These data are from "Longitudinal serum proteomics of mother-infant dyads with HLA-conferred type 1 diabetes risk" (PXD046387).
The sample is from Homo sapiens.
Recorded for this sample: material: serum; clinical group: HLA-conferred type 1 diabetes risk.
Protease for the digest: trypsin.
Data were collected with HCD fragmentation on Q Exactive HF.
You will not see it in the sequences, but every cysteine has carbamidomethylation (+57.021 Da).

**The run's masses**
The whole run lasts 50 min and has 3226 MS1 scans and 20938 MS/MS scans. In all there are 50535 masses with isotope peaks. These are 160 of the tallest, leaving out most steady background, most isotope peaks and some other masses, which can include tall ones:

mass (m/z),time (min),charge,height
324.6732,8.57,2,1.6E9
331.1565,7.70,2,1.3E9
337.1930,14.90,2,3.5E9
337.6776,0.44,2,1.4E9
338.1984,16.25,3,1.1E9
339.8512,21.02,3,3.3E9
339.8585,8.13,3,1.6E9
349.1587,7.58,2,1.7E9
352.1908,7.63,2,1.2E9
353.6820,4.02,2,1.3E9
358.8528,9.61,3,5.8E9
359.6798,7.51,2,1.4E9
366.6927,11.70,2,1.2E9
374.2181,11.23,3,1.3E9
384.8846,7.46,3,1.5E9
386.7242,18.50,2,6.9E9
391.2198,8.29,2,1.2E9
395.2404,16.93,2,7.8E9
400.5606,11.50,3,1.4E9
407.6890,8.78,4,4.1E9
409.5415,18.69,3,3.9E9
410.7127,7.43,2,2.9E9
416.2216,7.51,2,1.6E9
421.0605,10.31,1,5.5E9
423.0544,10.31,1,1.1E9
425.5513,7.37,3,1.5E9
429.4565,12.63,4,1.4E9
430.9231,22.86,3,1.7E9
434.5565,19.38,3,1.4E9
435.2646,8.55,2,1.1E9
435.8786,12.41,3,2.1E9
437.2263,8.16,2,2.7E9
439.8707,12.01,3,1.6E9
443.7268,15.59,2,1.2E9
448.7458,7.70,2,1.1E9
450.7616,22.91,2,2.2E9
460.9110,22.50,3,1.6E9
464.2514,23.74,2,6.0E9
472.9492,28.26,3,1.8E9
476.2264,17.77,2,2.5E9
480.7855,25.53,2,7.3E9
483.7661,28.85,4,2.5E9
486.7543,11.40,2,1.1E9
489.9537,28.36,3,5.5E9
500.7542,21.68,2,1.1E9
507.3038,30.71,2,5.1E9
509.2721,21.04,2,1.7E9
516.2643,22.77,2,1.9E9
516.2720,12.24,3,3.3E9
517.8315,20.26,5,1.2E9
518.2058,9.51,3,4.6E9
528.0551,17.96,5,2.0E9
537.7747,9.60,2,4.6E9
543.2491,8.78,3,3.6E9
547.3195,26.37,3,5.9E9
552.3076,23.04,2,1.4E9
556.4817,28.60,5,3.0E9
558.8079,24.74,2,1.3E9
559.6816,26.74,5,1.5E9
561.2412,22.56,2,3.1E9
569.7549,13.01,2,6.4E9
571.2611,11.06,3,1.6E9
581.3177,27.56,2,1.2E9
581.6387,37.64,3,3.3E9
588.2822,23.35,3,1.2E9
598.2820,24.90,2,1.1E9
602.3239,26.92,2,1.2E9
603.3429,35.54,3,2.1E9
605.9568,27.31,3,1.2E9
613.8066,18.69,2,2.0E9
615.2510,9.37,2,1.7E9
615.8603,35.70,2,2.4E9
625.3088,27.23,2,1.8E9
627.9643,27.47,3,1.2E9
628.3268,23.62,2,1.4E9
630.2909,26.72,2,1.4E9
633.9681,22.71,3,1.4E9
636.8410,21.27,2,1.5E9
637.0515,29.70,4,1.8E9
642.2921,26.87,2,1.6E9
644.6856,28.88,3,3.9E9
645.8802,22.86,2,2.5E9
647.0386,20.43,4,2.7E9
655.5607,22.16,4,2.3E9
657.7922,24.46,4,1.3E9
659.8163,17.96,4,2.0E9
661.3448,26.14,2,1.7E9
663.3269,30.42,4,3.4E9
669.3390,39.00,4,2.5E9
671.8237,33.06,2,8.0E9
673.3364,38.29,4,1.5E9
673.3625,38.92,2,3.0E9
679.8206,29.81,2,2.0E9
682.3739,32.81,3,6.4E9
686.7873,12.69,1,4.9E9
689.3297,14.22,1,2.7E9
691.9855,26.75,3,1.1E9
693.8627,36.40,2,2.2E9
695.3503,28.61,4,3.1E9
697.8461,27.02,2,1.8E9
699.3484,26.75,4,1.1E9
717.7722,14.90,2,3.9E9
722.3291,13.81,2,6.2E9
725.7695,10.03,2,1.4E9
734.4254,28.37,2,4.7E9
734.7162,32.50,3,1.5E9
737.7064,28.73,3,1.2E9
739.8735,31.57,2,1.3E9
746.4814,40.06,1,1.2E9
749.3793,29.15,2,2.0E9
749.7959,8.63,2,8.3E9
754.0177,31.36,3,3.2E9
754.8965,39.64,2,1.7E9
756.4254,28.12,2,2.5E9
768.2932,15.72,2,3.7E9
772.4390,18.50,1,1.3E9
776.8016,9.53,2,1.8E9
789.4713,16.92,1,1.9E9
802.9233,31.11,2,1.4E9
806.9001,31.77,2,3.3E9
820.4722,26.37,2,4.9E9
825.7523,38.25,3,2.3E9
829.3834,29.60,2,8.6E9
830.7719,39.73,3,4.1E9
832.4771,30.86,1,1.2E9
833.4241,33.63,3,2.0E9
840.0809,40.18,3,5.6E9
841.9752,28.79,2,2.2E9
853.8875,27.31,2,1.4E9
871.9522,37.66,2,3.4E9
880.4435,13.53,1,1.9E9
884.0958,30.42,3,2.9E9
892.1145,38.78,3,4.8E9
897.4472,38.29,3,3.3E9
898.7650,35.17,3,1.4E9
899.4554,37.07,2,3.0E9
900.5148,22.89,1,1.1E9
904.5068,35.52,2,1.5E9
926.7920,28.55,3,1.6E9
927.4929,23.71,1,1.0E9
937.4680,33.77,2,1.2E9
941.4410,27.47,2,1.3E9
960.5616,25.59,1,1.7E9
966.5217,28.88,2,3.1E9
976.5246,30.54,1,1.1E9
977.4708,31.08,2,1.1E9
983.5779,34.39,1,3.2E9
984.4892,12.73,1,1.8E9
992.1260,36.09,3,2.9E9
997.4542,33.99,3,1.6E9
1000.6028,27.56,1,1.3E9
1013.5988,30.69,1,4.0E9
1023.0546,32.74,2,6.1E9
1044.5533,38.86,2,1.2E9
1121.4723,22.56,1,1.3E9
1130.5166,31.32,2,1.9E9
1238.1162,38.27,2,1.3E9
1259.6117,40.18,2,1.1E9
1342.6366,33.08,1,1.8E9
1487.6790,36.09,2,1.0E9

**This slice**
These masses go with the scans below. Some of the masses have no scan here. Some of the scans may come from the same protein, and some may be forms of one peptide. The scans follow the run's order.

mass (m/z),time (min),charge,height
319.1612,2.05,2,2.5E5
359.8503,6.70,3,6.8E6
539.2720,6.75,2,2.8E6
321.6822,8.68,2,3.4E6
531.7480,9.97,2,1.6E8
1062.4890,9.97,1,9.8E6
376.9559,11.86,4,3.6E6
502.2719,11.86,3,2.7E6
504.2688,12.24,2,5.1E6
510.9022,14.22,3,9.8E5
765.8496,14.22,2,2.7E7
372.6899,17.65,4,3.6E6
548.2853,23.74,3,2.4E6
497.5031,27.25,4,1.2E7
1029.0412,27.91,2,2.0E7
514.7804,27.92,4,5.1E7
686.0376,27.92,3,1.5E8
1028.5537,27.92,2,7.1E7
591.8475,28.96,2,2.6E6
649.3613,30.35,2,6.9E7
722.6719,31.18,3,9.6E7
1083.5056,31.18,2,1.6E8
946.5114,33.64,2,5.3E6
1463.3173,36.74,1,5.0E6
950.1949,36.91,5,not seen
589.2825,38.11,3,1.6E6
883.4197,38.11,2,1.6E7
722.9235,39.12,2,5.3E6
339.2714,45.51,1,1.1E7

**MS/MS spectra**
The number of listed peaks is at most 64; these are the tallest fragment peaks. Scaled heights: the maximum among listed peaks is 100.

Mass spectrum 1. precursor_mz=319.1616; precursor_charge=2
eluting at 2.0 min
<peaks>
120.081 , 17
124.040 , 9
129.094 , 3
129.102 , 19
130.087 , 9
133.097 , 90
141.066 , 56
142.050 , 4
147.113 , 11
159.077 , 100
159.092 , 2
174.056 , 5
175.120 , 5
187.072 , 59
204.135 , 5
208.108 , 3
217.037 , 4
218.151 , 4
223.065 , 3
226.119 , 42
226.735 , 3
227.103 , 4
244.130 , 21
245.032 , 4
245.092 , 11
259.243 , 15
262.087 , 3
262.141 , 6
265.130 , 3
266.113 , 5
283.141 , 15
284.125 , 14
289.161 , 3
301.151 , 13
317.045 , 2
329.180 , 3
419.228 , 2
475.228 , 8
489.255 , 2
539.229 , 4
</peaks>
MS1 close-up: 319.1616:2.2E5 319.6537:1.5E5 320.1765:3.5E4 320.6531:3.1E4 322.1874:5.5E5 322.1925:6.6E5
Sequences that fit: no peptide assigned

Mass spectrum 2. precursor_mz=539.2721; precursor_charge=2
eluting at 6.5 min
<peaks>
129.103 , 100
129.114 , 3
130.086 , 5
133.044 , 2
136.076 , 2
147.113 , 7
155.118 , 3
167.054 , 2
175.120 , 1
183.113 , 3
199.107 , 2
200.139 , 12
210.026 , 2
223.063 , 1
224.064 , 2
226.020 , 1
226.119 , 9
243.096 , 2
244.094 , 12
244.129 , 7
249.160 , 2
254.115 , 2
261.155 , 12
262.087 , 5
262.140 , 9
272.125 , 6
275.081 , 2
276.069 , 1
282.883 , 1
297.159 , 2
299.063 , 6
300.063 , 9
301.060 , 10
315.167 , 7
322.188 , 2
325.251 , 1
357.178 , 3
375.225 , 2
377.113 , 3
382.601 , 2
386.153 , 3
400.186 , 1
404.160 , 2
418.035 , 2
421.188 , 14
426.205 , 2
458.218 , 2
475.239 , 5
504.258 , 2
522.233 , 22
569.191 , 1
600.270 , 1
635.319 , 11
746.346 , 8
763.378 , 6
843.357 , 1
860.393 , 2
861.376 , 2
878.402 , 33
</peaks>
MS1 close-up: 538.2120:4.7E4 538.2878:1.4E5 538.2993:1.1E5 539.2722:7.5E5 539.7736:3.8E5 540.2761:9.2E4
Sequences that fit: {"AKDQLTCNK": "very strong"}
From: Complement C3 (C3, P01024)
Marked peaks: y1 = 147.113, y2 = 261.155, y3 = 421.188, y4 = 522.233, y5 = 635.319, y6 = 763.378, y7 = 878.402, b2 = 200.139, b3 = 315.167, y1-H2O = 129.103, y1-NH3 = 130.086, y2-NH3 = 244.129, y3-NH3 = 404.160, y6-NH3 = 746.346, y7-H2O = 860.393, y7-NH3 = 861.376, b2-NH3 = 183.113, b3-H2O = 297.159, b4-NH3 = 426.205, internal DQ = 244.094, internal TC = 262.087, internal CN = 275.081, internal DQL = 357.178, immonium C(cam) = 133.044

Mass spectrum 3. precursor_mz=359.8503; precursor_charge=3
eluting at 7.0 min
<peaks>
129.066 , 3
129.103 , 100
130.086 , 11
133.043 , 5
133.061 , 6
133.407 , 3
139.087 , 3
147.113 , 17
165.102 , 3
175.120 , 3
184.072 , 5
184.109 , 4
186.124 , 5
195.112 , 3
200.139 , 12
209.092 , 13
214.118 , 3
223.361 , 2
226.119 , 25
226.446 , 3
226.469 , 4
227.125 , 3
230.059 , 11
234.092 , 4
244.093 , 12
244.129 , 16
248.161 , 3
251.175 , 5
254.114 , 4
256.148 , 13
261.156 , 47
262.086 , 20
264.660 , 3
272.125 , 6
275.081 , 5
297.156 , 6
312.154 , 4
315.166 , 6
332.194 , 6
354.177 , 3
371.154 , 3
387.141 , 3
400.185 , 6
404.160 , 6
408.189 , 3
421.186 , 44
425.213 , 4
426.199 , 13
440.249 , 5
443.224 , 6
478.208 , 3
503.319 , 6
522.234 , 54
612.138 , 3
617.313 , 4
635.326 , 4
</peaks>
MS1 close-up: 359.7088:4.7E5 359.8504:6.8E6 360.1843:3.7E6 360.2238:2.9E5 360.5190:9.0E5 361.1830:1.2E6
Same neutral mass as scan 2, at another charge and at about the same time. The peaks in common include scan 2's b2, b3, y1, y2, y3 and y4.
Sequences that fit: {"AKDQLTCNK": "very strong"}
From: Complement C3 (C3, P01024)
Marked peaks: y1 = 147.113, y2 = 261.156, y3 = 421.186, y4 = 522.234, b2 = 200.139, b3 = 315.166, b4 = 443.224, y1-H2O = 129.103, y1-NH3 = 130.086, y2-NH3 = 244.129, y3-NH3 = 404.160, y5-H2O = 617.313, b3-H2O = 297.156, b4-H2O = 425.213, b4-NH3 = 426.199, precursor-NH3+++ = 354.177, internal TC-CO = 234.092, internal DQ = 244.093, internal TC = 262.086, internal CN = 275.081, immonium C(cam) = 133.043

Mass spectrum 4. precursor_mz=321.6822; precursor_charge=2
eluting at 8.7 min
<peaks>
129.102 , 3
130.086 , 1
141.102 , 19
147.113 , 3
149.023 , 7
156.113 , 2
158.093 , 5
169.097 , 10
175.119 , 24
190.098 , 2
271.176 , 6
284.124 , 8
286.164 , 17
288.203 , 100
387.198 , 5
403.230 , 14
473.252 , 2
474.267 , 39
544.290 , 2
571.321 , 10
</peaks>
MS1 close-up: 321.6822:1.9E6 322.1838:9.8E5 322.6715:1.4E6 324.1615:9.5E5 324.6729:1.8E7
Sequences that fit: {"APQAAGK": "very weak"}
From: Obg-like ATPase 1 (OLA1, Q9NTK5), if the peptide is right
Marked peaks: y1 = 147.113, y5 = 474.267, y6 = 571.321, y6++ = 286.164, b2 = 169.097, y1-H2O = 129.102, y1-NH3 = 130.086, a2 = 141.102

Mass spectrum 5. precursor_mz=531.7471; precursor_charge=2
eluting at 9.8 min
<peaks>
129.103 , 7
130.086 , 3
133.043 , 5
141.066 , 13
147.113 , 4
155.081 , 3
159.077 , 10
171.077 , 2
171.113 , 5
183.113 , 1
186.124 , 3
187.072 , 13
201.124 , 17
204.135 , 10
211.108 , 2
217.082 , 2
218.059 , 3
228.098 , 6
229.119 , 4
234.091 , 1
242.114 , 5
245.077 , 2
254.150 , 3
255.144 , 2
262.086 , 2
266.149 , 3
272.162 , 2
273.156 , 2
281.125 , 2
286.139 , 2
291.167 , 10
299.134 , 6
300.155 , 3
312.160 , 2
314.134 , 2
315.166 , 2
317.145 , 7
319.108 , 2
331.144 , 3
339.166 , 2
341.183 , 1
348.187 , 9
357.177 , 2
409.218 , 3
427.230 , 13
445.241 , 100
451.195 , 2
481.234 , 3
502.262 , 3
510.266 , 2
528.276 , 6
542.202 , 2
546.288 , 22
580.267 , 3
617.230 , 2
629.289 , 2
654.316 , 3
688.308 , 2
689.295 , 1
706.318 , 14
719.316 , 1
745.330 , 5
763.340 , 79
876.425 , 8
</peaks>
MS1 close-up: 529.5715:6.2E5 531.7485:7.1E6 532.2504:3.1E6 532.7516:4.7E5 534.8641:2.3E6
Sequences that fit: {"ADIGCTPGSGK": "very strong"}
From: Complement C3 (C3, P01024)
Marked peaks: y1 = 147.113, y2 = 204.135, y3 = 291.167, y4 = 348.187, y5 = 445.241, y6 = 546.288, y7 = 706.318, y8 = 763.340, y9 = 876.425, b2 = 187.072, b3 = 300.155, b4 = 357.177, y1-H2O = 129.103, y1-NH3 = 130.086, y2-H2O = 186.124, y3-H2O = 273.156, y5-H2O = 427.230, y6-H2O = 528.276, y7-H2O = 688.308, y7-NH3 = 689.295, y8-H2O = 745.330, b4-H2O = 339.166, a2 = 159.077, a3 = 272.162, internal PG = 155.081, internal IG = 171.113, internal DI-CO = 201.124, internal GC = 218.059, internal DI = 229.119, internal CT-CO = 234.091, internal PGS = 242.114, internal CT = 262.086, internal DIG = 286.139, internal PGSG = 299.134, internal GCT = 319.108, internal IGC = 331.144, immonium C(cam) = 133.043

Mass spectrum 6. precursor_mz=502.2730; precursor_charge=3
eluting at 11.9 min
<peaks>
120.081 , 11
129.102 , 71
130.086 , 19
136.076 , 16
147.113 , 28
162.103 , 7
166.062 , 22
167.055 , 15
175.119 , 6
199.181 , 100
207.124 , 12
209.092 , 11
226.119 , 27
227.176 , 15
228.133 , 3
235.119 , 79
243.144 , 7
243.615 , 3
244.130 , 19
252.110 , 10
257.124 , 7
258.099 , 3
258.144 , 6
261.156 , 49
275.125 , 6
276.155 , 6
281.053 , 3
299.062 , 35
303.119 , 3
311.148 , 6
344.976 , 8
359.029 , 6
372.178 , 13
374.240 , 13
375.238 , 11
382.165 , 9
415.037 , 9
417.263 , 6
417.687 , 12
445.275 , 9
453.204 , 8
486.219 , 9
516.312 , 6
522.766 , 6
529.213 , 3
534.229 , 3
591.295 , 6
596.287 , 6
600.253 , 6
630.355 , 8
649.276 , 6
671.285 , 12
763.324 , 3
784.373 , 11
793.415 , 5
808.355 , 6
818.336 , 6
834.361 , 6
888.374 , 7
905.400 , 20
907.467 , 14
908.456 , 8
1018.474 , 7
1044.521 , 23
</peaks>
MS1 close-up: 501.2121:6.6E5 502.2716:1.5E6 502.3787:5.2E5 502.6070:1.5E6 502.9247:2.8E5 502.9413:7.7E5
Sequences that fit: {"IIPHHNYNAAINK": "very strong"}
From: Coagulation factor IX (F9, P00740)
Marked peaks: y1 = 147.113, y2 = 261.156, y3 = 374.240, y4 = 445.275, y5 = 516.312, y6 = 630.355, y7 = 793.415, y8 = 907.467, y9 = 1044.521, y9++ = 522.766, y10++ = 591.295, b2 = 227.176, y1-H2O = 129.102, y1-NH3 = 130.086, y2-H2O = 243.144, y2-NH3 = 244.130, a2 = 199.181, internal NAA = 257.124, internal PHH = 372.178, internal PHHN = 486.219, internal HNYN = 529.213, internal PHHNYN = 763.324, immonium Y = 136.076

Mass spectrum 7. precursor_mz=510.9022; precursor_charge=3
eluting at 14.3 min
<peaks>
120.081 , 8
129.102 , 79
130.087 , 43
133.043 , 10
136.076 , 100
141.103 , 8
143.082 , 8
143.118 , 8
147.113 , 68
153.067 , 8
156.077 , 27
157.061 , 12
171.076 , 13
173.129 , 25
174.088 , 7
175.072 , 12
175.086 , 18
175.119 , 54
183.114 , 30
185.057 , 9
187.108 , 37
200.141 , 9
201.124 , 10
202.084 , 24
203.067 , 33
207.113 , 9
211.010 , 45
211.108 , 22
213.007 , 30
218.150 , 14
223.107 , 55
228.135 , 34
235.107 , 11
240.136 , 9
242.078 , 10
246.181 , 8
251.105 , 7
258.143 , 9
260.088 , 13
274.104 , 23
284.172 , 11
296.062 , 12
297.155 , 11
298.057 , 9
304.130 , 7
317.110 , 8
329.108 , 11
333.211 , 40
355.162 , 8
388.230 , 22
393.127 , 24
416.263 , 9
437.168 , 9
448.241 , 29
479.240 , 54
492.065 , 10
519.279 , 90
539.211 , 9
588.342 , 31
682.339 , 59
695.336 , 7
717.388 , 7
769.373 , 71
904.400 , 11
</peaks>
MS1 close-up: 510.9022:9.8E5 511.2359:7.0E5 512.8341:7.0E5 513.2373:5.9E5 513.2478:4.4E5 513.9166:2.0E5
Sequences that fit: {"INSDGSSTSYADSVK": "very strong"}
From: Immunoglobulin heavy variable 3-74 (IGHV3-74, A0A0B4J1X5)
Marked peaks: y1 = 147.113, y2 = 246.181, y3 = 333.211, y4 = 448.241, y5 = 519.279, y6 = 682.339, y7 = 769.373, b2 = 228.135, y1-H2O = 129.102, y1-NH3 = 130.087, b2-NH3 = 211.108, b3-H2O = 297.155, a2 = 200.141, internal SDG-H2O = 242.078, internal SDG = 260.088, internal ADS = 274.104, internal NSD = 317.110, internal SYAD = 437.168, immonium Y = 136.076

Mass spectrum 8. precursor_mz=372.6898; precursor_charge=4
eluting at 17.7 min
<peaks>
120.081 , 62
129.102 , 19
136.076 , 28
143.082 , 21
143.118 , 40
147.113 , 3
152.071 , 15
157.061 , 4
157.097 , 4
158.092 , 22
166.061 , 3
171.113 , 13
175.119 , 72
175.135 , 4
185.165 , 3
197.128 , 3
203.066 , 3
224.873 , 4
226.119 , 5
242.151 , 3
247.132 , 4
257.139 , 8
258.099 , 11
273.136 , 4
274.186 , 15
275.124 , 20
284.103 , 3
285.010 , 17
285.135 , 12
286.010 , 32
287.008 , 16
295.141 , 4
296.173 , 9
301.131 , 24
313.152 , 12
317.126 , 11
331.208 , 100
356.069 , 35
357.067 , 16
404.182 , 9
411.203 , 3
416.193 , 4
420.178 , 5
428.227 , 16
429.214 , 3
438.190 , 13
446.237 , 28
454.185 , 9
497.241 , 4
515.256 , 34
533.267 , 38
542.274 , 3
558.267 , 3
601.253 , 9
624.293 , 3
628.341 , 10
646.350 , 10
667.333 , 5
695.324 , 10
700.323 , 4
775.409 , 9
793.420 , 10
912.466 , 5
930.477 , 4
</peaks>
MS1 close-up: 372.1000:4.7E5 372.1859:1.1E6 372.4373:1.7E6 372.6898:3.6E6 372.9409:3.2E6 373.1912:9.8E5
Sequences that fit: {"AAVYH[Oxidation]HFISDGVR": "moderate"}
From: Complement C3 (C3, P01024), if the peptide is right
Marked peaks: y1 = 175.119, y2 = 274.186, y3 = 331.208, y4 = 446.237, y5 = 533.267, y6 = 646.350, y7 = 793.420, y8 = 930.477, y9++ = 542.274, b2 = 143.082, b3 = 242.151, b5 = 558.267, b6 = 695.324, y1-NH3 = 158.092, y4-H2O = 428.227, y5-H2O = 515.256, y6-H2O = 628.341, y7-H2O = 775.409, y8-H2O = 912.466, a6 = 667.333, internal GV-CO = 129.102, internal AV-CO = 143.118, internal GV = 157.097, internal AV = 171.113, internal SD = 203.066, internal HF-CO = 257.139, internal HF = 285.135, internal YH[Oxidation] = 317.126, internal VYH[Oxidation] = 416.193, internal H[Oxidation]HF = 438.190, internal YH[Oxidation]H = 454.185, internal YH[Oxidation]HF = 601.253, immonium F = 120.081, immonium Y = 136.076

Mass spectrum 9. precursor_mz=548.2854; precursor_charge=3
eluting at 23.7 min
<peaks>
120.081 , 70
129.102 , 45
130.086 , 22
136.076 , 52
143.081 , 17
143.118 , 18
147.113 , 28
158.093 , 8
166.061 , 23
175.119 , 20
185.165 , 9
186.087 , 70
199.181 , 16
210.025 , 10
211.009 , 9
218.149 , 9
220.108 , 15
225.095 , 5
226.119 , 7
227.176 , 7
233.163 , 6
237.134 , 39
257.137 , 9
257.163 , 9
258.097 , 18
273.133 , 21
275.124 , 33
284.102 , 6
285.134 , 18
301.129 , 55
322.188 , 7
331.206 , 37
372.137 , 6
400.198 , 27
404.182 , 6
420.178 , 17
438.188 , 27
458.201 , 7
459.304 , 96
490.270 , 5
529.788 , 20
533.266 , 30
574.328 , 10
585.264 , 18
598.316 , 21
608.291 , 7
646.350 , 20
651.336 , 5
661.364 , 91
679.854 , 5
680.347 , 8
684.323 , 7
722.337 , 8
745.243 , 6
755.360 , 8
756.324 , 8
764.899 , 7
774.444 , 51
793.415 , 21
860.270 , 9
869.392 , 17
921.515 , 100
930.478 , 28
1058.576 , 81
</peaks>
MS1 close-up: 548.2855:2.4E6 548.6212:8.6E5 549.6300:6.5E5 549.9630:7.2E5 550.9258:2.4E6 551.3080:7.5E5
Sequences that fit: {"[Carbamyl]-AAVYHHFISDGVRK": "strong"}
From: Complement C3 (C3, P01024)
Marked peaks: y1 = 147.113, y4 = 459.304, y5 = 574.328, y6 = 661.364, y7 = 774.444, y8 = 921.515, y9 = 1058.576, y9++ = 529.788, y10++ = 598.316, y11++ = 679.854, y13++ = 764.899, b2 = 186.087, b6 = 722.337, b7 = 869.392, y1-H2O = 129.102, y1-NH3 = 130.086, a2 = 158.093, a3 = 257.163, internal YH-CO = 273.133, internal HH = 275.124, internal HF = 285.134, internal YH = 301.129, internal VYH = 400.198, internal YHH = 438.188, immonium F = 120.081, immonium Y = 136.076

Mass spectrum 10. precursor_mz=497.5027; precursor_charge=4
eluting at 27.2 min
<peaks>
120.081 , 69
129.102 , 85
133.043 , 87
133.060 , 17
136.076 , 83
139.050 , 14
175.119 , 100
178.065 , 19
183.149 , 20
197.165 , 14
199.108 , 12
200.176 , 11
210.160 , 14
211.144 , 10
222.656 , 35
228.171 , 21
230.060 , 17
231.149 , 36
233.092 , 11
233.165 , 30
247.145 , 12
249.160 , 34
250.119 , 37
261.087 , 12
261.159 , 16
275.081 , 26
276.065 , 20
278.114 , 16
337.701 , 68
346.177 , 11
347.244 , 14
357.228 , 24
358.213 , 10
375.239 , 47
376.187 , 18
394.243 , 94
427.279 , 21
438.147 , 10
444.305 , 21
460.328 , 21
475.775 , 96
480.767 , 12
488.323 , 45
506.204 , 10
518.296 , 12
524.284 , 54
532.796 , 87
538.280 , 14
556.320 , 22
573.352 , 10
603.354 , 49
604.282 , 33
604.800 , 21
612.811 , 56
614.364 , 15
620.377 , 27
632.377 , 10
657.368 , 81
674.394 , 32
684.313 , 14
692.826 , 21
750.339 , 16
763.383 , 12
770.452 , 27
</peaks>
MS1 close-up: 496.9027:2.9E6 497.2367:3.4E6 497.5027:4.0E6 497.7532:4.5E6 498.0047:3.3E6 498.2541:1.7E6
Sequences that fit: {"KVFLDCCNYITELRR": "very strong"}
From: Complement C3 (C3, P01024)
Marked peaks: y1 = 175.119, y3 = 444.305, y3++ = 222.656, y4 = 573.352, y5 = 674.394, y5++ = 337.701, y6++ = 394.243, y7++ = 475.775, y8++ = 532.796, y9++ = 612.811, y10++ = 692.826, y11++ = 750.339, b2 = 228.171, b3 = 375.239, b4 = 488.323, b5 = 603.354, b6 = 763.383, y3-NH3 = 427.279, y4-NH3 = 556.320, y5-NH3 = 657.368, y6-NH3 = 770.452, y8-NH3++ = 524.284, y10-NH3++ = 684.313, b2-H2O = 210.160, b2-NH3 = 211.144, b3-H2O = 357.228, b3-NH3 = 358.213, a2 = 200.176, a3 = 347.244, a4 = 460.328, internal FL-CO = 233.165, internal VF = 247.145, internal NY-CO = 250.119, internal FL = 261.159, internal CN = 275.081, internal DC = 276.065, internal NY = 278.114, internal FLD = 376.187, internal CNY = 438.147, immonium F = 120.081, immonium C(cam) = 133.043, immonium Y = 136.076

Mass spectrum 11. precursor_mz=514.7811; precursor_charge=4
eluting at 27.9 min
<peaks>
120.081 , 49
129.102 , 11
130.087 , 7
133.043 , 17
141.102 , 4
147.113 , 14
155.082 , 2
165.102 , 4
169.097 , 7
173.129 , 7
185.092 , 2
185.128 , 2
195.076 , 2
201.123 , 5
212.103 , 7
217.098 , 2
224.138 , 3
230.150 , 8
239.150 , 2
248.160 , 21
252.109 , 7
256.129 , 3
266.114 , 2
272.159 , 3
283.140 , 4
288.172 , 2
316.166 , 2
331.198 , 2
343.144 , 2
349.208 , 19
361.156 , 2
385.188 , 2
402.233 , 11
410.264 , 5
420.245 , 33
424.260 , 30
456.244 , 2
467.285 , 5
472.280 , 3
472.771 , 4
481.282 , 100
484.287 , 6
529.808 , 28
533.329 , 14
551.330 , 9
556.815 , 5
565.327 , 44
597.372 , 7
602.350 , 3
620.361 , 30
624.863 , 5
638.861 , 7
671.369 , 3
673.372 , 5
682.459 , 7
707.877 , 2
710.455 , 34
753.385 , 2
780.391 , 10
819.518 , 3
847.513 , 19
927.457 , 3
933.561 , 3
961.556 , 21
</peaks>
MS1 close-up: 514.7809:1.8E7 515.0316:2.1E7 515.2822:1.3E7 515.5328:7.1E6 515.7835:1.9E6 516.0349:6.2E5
Sequences that fit: {"VRVELLHNPAFCSLATTK": "very strong"}
From: Complement C3 (C3, P01024)
Marked peaks: y1 = 147.113, y2 = 248.160, y3 = 349.208, y4 = 420.245, y5 = 533.329, y6 = 620.361, y7 = 780.391, y8 = 927.457, b4 = 484.287, b5 = 597.372, b6 = 710.455, b7 = 847.513, b7++ = 424.260, b8 = 961.556, b8++ = 481.282, b9++ = 529.808, b10++ = 565.327, b11++ = 638.861, y1-H2O = 129.102, y1-NH3 = 130.087, y2-H2O = 230.150, y3-H2O = 331.198, y4-H2O = 402.233, y6-H2O = 602.350, b2-NH3 = 239.150, b2-NH3++ = 120.081, b8-H2O++ = 472.280, b8-NH3++ = 472.771, b10-NH3++ = 556.815, b13-H2O++ = 753.385, a6 = 682.459, a7 = 819.518, a8 = 933.561, internal PA-CO = 141.102, internal PA = 169.097, internal SL-CO = 173.129, internal LA = 185.128, internal SL = 201.123, internal NP = 212.103, internal HN = 252.109, internal SLA = 272.159, internal NPA = 283.140, internal PAF = 316.166, internal CSL-H2O = 343.144, internal CSL = 361.156, immonium C(cam) = 133.043

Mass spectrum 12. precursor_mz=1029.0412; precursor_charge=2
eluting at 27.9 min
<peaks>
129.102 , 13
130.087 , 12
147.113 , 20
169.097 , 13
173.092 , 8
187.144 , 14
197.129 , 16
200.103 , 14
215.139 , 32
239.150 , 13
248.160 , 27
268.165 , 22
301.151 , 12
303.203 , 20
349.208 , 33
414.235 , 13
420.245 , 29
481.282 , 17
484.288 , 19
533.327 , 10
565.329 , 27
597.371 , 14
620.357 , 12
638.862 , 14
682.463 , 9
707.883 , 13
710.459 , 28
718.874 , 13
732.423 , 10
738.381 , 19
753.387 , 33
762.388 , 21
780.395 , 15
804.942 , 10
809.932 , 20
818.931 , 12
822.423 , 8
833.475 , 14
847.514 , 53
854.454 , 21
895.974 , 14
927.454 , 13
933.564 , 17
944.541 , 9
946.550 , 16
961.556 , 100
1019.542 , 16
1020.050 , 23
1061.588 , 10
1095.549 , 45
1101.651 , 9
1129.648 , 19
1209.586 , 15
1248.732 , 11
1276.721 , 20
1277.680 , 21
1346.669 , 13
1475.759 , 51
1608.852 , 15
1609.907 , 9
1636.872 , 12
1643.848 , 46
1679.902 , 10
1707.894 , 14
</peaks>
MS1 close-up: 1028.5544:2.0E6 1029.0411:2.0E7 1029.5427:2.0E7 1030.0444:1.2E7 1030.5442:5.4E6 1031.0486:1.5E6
Sequences that fit: {"VRVELLHNPAFCSLATTK with an M+1 precursor": "strong"}
From: Complement C3 (C3, P01024)
Marked peaks: y1 = 147.113, y2 = 248.160, y3 = 349.208, y4 = 420.245, y5 = 533.327, y6 = 620.357, y7 = 780.395, y8 = 927.454, y10 = 1095.549, y11 = 1209.586, y12 = 1346.669, b4 = 484.288, b5 = 597.371, b6 = 710.459, b7 = 847.514, b8 = 961.556, b10 = 1129.648, b10++ = 565.329, b11 = 1276.721, b11++ = 638.862, b12++ = 718.874, b13++ = 762.388, b14 = 1636.872, b14++ = 818.931, b15 = 1707.894, b15++ = 854.454, y1-H2O = 129.102, y1-NH3 = 130.087, b2-NH3 = 239.150, b8-NH3 = 944.541, b13-H2O++ = 753.387, b14-H2O++ = 809.932, b16-H2O++ = 895.974, a6 = 682.463, a8 = 933.564, a10 = 1101.651, a15 = 1679.902, precursor-H2O++ = 1019.542, precursor-NH3++ = 1020.050, internal PA = 169.097, internal AT = 173.092

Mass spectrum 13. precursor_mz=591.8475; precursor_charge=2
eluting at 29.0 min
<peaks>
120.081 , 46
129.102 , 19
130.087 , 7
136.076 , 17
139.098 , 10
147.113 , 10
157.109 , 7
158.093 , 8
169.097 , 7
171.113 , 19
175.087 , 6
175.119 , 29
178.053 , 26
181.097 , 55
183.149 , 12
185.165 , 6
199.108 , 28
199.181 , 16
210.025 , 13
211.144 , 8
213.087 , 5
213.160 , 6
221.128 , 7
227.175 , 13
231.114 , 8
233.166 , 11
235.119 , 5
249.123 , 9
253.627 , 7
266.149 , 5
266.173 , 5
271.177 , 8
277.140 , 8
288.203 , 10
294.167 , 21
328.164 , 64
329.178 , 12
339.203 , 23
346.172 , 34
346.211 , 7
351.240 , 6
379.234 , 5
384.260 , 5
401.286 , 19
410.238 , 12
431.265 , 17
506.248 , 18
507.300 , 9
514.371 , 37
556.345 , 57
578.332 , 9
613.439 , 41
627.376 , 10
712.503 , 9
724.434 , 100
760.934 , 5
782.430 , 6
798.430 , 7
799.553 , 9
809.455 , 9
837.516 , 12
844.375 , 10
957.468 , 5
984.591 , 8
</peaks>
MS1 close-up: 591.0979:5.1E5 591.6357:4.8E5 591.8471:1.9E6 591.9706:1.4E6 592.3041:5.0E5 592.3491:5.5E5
Sequences that fit: {"PTFIPAPIQAK": "very strong"}
From: Angiotensinogen (AGT, P01019)
Marked peaks: y1 = 147.113, y3 = 346.211, y5 = 556.345, y6 = 627.376, y7 = 724.434, y8 = 837.516, y9 = 984.591, b2 = 199.108, b3 = 346.172, y1-H2O = 129.102, y1-NH3 = 130.087, y3-NH3 = 329.178, b2-H2O = 181.097, b3-H2O = 328.164, a2 = 171.113, internal PA = 169.097, internal IP-CO = 183.149, internal IP = 211.144, internal TF-CO = 221.128, internal TF-H2O = 231.114, internal TF = 249.123, internal PAP = 266.149, internal PIQ = 339.203, internal IPAP = 379.234, internal APIQ = 410.238, internal PAPIQA = 578.332, immonium F = 120.081

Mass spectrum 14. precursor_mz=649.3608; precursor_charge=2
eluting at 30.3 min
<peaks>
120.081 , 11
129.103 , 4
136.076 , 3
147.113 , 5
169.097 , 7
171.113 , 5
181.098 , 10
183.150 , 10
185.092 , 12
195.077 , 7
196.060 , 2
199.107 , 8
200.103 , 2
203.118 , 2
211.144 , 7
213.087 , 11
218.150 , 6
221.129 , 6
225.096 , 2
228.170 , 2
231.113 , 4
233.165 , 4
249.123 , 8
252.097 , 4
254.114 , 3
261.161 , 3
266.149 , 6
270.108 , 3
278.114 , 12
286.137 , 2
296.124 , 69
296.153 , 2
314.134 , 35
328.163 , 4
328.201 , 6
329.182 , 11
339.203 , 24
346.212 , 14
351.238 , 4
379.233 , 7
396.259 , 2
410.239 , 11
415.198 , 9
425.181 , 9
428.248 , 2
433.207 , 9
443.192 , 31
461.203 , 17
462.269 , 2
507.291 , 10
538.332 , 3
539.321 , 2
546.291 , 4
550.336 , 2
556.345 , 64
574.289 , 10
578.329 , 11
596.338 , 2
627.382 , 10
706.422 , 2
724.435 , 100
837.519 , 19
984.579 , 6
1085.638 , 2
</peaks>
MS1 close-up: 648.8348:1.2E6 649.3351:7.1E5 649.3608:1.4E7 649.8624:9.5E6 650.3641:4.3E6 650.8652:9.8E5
Compared with scan 13, the neutral mass is about 115.03 Da heavier. Shared peaks include that scan's y1, y3, y5, y6, y7, y8 and y9. Moved by the same mass: that scan's b2 to 314.134 (b3 here), b3 to 461.203 (b4 here).
Sequences that fit: {"DPTFIPAPIQAK": "very strong"}
From: Angiotensinogen (AGT, P01019)
Marked peaks: y1 = 147.113, y2 = 218.150, y3 = 346.212, y5 = 556.345, y6 = 627.382, y7 = 724.435, y8 = 837.519, y9 = 984.579, y10 = 1085.638, b2 = 213.087, b3 = 314.134, b4 = 461.203, b5 = 574.289, y1-H2O = 129.103, y3-NH3 = 329.182, y5-NH3 = 539.321, b2-H2O = 195.077, b3-H2O = 296.124, b4-H2O = 443.192, a2 = 185.092, a3 = 286.137, a4 = 433.207, a5 = 546.291, internal PA = 169.097, internal PT-CO = 171.113, internal PT-H2O = 181.098, internal IP-CO = 183.150, internal PT = 199.107, internal QA = 200.103, internal IP = 211.144, internal TF-CO = 221.129, internal TF-H2O = 231.113, internal FI-CO = 233.165, internal TF = 249.123, internal FI = 261.161, internal PAP = 266.149, internal PIQ = 339.203, internal IPAP = 379.233, internal APIQ = 410.239, internal PAPIQ = 507.291, internal PAPIQA = 578.329, immonium F = 120.081

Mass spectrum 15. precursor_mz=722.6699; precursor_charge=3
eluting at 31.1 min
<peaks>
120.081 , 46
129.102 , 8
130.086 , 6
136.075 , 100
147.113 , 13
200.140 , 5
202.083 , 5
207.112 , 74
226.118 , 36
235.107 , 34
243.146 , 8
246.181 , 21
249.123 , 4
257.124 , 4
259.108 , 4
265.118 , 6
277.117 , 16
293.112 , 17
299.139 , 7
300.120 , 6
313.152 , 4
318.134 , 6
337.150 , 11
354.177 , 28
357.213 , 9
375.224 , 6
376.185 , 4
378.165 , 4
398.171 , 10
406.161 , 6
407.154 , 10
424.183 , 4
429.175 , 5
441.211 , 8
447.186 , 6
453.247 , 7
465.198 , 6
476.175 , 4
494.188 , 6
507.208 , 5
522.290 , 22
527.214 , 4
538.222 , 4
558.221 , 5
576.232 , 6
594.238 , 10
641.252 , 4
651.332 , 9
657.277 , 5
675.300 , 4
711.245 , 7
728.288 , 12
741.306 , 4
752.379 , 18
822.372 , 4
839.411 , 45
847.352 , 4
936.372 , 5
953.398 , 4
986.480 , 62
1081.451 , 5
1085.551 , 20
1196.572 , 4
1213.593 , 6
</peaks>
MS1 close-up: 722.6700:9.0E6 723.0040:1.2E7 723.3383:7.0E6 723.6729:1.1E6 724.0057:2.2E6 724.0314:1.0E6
Sequences that fit: {"AYYENSPQQVFSTEFEVK": "very strong"}
From: Complement C3 (C3, P01024)
Marked peaks: y1 = 147.113, y2 = 246.181, y3 = 375.224, y4 = 522.290, y5 = 651.332, y6 = 752.379, y7 = 839.411, y8 = 986.480, y9 = 1085.551, b2 = 235.107, b3 = 398.171, b4 = 527.214, b5 = 641.252, b6 = 728.288, b8 = 953.398, b9 = 1081.451, y1-H2O = 129.102, y1-NH3 = 130.086, y3-H2O = 357.213, y10-NH3 = 1196.572, b8-NH3 = 936.372, a2 = 207.112, internal NS = 202.083, internal PQ = 226.118, internal EF-CO = 249.123, internal QQ = 257.124, internal EF-H2O = 259.108, internal YE-CO = 265.118, internal EF = 277.117, internal YE = 293.112, internal SPQ = 313.152, internal PQQ = 354.177, internal FEV = 376.185, internal TEF = 378.165, internal EFE = 406.161, internal YEN = 407.154, internal SPQQ = 441.211, internal PQQV = 453.247, internal FSTE = 465.198, internal YENS = 494.188, internal TEFE = 507.208, immonium F = 120.081, immonium Y = 136.075

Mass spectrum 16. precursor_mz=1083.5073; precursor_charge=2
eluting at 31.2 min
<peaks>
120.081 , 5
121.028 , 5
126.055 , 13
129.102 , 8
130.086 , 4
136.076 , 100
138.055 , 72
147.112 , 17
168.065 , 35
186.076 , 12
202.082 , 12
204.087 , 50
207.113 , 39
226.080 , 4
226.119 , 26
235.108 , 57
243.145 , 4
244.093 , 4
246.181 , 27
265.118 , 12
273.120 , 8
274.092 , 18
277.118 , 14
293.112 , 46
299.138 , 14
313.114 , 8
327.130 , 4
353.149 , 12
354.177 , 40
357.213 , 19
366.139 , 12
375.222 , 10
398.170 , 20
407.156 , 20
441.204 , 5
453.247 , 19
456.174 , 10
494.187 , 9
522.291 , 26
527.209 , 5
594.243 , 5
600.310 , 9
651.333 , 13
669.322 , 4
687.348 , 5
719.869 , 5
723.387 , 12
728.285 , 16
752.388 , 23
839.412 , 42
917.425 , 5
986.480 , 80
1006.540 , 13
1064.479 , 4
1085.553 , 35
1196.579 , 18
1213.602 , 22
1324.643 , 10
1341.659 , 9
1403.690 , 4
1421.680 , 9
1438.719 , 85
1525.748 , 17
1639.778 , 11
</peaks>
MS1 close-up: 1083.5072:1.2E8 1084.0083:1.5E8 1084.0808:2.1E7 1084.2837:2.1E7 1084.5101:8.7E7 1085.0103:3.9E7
Same neutral mass as scan 15, in a different charge state and at about the same time. Shared peaks include that scan's y2, y3, y4, y5, y6, y7, y8 and y9.
Sequences that fit: {"AYYENSPQQVFSTEFEVK": "very strong"}
From: Complement C3 (C3, P01024)
Marked peaks: y1 = 147.112, y2 = 246.181, y3 = 375.222, y4 = 522.291, y5 = 651.333, y6 = 752.388, y7 = 839.412, y8 = 986.480, y9 = 1085.553, y10 = 1213.602, y11 = 1341.659, y12 = 1438.719, y12++ = 719.869, y13 = 1525.748, y14 = 1639.778, b2 = 235.108, b3 = 398.170, b4 = 527.209, b6 = 728.285, y1-H2O = 129.102, y1-NH3 = 130.086, y3-H2O = 357.213, y10-NH3 = 1196.579, y11-NH3 = 1324.643, y12-NH3 = 1421.680, a2 = 207.113, internal NS = 202.082, internal EN-H2O = 226.080, internal PQ = 226.119, internal EN = 244.093, internal YE-CO = 265.118, internal EF = 277.118, internal YE = 293.112, internal YY-CO = 299.138, internal YY = 327.130, internal PQQ = 354.177, internal YEN = 407.156, internal PQQV = 453.247, internal YYE = 456.174, internal YENS = 494.187, internal PQQVF = 600.310, internal PQQVFS = 687.348, immonium F = 120.081, immonium Y = 136.076

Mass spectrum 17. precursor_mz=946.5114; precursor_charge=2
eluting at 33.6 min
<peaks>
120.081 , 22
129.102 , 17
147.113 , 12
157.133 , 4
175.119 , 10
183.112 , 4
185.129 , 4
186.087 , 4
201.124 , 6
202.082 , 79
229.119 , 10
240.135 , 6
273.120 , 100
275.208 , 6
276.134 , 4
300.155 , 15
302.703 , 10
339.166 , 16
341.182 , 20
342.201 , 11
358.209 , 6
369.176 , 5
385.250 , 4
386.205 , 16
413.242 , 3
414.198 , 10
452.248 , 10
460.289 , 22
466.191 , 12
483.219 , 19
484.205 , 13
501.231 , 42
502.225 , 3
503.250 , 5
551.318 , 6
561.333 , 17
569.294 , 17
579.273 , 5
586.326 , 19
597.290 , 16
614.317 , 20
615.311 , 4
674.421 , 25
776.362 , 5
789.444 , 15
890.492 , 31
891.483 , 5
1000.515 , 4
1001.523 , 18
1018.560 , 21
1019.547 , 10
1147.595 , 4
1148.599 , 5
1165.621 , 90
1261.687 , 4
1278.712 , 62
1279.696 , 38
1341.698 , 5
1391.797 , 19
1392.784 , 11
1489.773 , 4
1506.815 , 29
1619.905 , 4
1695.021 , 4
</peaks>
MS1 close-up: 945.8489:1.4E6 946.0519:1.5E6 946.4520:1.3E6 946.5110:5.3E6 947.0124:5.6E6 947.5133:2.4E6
Sequences that fit: {"SNALDIIFQTDLTGQKK": "very strong"}
From: Complement C1s subcomponent (C1S, P09871)
Marked peaks: y1 = 147.113, y2 = 275.208, y4 = 460.289, y5 = 561.333, y6 = 674.421, y7 = 789.444, y8 = 890.492, y9 = 1018.560, y10 = 1165.621, y11 = 1278.712, y12 = 1391.797, y13 = 1506.815, y14 = 1619.905, b2 = 202.082, b3 = 273.120, b4 = 386.205, b5 = 501.231, b6 = 614.317, b14 = 1489.773, y1-H2O = 129.102, y9-NH3 = 1001.523, y10-NH3 = 1148.599, y11-NH3 = 1261.687, b4-NH3 = 369.176, b5-H2O = 483.219, b5-NH3 = 484.205, b6-NH3 = 597.290, a4 = 358.209, internal AL-CO = 157.133, internal AL = 185.129, internal NA = 186.087, internal LD-CO = 201.124, internal LD = 229.119, internal FQ = 276.134, internal ALD = 300.155, internal LDI = 342.201, internal ALDI = 413.242, internal NALD = 414.198, immonium F = 120.081

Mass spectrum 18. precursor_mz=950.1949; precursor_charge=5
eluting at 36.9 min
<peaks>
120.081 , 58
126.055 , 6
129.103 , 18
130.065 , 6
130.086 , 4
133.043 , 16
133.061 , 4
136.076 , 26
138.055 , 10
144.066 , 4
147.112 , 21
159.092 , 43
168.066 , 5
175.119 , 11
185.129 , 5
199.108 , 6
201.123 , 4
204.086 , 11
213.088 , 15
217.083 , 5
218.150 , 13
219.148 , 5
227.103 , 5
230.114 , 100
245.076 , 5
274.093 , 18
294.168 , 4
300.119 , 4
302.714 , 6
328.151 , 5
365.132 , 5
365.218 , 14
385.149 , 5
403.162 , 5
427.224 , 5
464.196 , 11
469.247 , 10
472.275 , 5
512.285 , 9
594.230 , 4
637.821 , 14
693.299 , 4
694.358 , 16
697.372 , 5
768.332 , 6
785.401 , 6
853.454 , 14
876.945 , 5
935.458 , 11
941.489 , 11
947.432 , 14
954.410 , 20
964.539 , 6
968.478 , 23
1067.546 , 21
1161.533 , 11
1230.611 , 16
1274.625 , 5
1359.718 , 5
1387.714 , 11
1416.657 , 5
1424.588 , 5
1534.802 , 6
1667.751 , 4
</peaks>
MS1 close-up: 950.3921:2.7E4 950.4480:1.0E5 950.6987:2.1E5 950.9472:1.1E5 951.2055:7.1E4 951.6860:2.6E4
Sequences that fit: {"DTWVEHWPEEDECQDEENQKQCQDLGAFTESMVVFGCPN with an M+3 precursor": "weak"}
From: Complement C3 (C3, P01024), if the peptide is right
Marked peaks: y1 = 133.061, y2 = 230.114, y5 = 594.230, y6 = 693.299, b2 = 217.083, b3 = 403.162, b6 = 768.332, b7 = 954.410, b11 = 1424.588, y2-NH3 = 213.088, b3-H2O = 385.149, internal VFGC = 464.196, immonium F = 120.081, immonium C(cam) = 133.043, immonium W = 159.092

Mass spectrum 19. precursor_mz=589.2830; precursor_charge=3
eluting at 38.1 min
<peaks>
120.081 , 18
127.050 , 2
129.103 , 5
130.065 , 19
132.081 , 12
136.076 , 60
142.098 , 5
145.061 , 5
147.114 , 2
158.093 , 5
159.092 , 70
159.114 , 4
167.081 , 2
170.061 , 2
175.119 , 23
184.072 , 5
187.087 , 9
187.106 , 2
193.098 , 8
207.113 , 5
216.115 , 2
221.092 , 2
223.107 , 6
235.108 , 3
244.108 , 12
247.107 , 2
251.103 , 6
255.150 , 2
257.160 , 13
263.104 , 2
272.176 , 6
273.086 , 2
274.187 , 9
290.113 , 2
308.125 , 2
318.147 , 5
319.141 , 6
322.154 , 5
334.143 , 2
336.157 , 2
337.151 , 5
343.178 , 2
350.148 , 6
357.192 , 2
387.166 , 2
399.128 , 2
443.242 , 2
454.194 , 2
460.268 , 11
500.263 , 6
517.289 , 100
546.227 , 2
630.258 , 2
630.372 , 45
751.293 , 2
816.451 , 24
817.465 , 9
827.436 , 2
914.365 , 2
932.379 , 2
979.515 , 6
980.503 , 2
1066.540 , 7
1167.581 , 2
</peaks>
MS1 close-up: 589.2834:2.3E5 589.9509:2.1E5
Sequences that fit: {"GSGYSFTSYWIGWVR": "very strong"}
From: Immunoglobulin heavy variable 5-51 (IGHV5-51, A0A0C4DH38)
Marked peaks: y1 = 175.119, y2 = 274.187, y3 = 460.268, y4 = 517.289, y5 = 630.372, y6 = 816.451, y7 = 979.515, y8 = 1066.540, b2 = 145.061, y1-NH3 = 158.093, y2-NH3 = 257.160, y3-NH3 = 443.242, y4-NH3 = 500.263, b2-H2O = 127.050, b3-H2O = 184.072, b9-H2O = 932.379, internal GY-CO = 193.098, internal SF-CO = 207.113, internal GW-CO = 216.115, internal GY = 221.092, internal YS-CO = 223.107, internal SF = 235.108, internal GW = 244.108, internal YS = 251.103, internal SGY-H2O = 290.113, internal SGY = 308.125, internal SFT-H2O = 318.147, internal YW-CO = 322.154, internal SFT = 336.157, internal GWV = 343.178, internal YW = 350.148, internal WIG = 357.192, immonium F = 120.081, immonium Y = 136.076, immonium W = 159.092

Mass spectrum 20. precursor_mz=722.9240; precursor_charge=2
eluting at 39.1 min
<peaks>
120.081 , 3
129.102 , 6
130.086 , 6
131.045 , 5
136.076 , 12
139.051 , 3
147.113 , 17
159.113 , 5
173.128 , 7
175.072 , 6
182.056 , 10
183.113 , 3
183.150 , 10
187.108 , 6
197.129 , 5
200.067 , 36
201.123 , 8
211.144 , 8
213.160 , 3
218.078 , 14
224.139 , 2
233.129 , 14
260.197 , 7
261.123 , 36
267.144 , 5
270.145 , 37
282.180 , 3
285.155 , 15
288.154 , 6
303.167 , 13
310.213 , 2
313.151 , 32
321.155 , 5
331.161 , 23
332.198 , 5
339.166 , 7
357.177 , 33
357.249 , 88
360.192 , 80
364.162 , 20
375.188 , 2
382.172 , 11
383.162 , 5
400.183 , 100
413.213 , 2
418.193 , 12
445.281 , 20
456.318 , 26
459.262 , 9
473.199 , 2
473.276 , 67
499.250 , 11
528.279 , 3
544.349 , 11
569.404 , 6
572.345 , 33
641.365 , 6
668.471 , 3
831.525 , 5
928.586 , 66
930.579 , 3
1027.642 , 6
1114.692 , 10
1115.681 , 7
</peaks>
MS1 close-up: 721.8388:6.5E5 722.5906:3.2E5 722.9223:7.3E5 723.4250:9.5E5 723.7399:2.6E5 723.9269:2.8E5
Sequences that fit: {"[Carbamyl]-SSLSVPYVIVPLK": "strong"}
From: Complement C3 (C3, P01024)
Marked peaks: y1 = 147.113, y2 = 260.197, y3 = 357.249, y4 = 456.318, y5 = 569.404, y6 = 668.471, y7 = 831.525, y8 = 928.586, y10 = 1114.692, b1 = 131.045, b2 = 218.078, b3 = 331.161, b4 = 418.193, y1-H2O = 129.102, y1-NH3 = 130.086, b2-H2O = 200.067, b3-H2O = 313.151, b4-H2O = 400.183, b5-H2O = 499.250, a3 = 303.167, internal SV-CO = 159.113, internal SL-CO = 173.128, internal SL-H2O = 183.113, internal PL-CO = 183.150, internal SV = 187.108, internal VP = 197.129, internal SL = 201.123, internal PL = 211.144, internal VI = 213.160, internal PY-CO = 233.129, internal PY = 261.123, internal SLS-H2O = 270.145, internal SLS = 288.154, internal IVP = 310.213, internal VPY = 360.192, internal VPYV = 459.262, internal PYVI = 473.276, internal PYVIV = 572.345, immonium Y = 136.076

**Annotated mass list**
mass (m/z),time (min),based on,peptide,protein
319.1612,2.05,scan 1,unassigned,-
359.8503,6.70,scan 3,AKDQLTCNK,C3
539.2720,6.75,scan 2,AKDQLTCNK,C3
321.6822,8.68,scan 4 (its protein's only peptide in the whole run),APQAAGK (only a guess),"OLA1, if the peptide is right (rests on one peptide)"
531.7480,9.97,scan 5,ADIGCTPGSGK,C3
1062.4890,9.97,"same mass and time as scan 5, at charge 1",ADIGCTPGSGK,C3
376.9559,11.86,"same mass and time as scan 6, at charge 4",IIPHHNYNAAINK,F9
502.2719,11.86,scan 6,IIPHHNYNAAINK,F9
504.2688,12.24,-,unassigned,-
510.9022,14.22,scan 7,INSDGSSTSYADSVK,IGHV3-74
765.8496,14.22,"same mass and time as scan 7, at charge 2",INSDGSSTSYADSVK,IGHV3-74
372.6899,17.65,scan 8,AAVYH[Oxidation]HFISDGVR (uncertain),"C3, if the peptide is right"
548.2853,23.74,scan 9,[Carbamyl]-AAVYHHFISDGVRK,C3
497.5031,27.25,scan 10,KVFLDCCNYITELRR,C3
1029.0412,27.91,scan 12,VRVELLHNPAFCSLATTK with an M+1 precursor,C3
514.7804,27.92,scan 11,VRVELLHNPAFCSLATTK,C3
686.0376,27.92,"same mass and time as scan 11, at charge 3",VRVELLHNPAFCSLATTK,C3
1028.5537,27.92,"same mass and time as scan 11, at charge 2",VRVELLHNPAFCSLATTK,C3
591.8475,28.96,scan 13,PTFIPAPIQAK,AGT
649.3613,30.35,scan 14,DPTFIPAPIQAK,AGT
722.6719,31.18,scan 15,AYYENSPQQVFSTEFEVK,C3
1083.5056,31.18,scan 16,AYYENSPQQVFSTEFEVK,C3
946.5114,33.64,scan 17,SNALDIIFQTDLTGQKK,C1S
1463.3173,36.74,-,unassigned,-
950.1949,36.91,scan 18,DTWVEHWPEEDECQDEENQKQCQDLGAFTESMVVFGCPN with an M+3 precursor (uncertain),"C3, if the peptide is right"
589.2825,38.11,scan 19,GSGYSFTSYWIGWVR,IGHV5-51
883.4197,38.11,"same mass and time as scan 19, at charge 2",GSGYSFTSYWIGWVR,IGHV5-51
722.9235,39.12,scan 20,[Carbamyl]-SSLSVPYVIVPLK,C3
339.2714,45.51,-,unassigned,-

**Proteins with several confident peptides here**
- Scans 2, 3, 5, 9, 10, 11, 12, 15, 16 and 20: 7 peptides of Complement C3 (C3, P01024). These scans cover residues 208-225, 623-633, 722-736, 862-879, 892-904, 914-927 and 1352-1360 of its 1663 residues. Scans 8 and 18 may belong here too.
- Scans 13 and 14: 2 peptides of Angiotensinogen (AGT, P01019). These scans cover residues 55-66 of its 476 residues.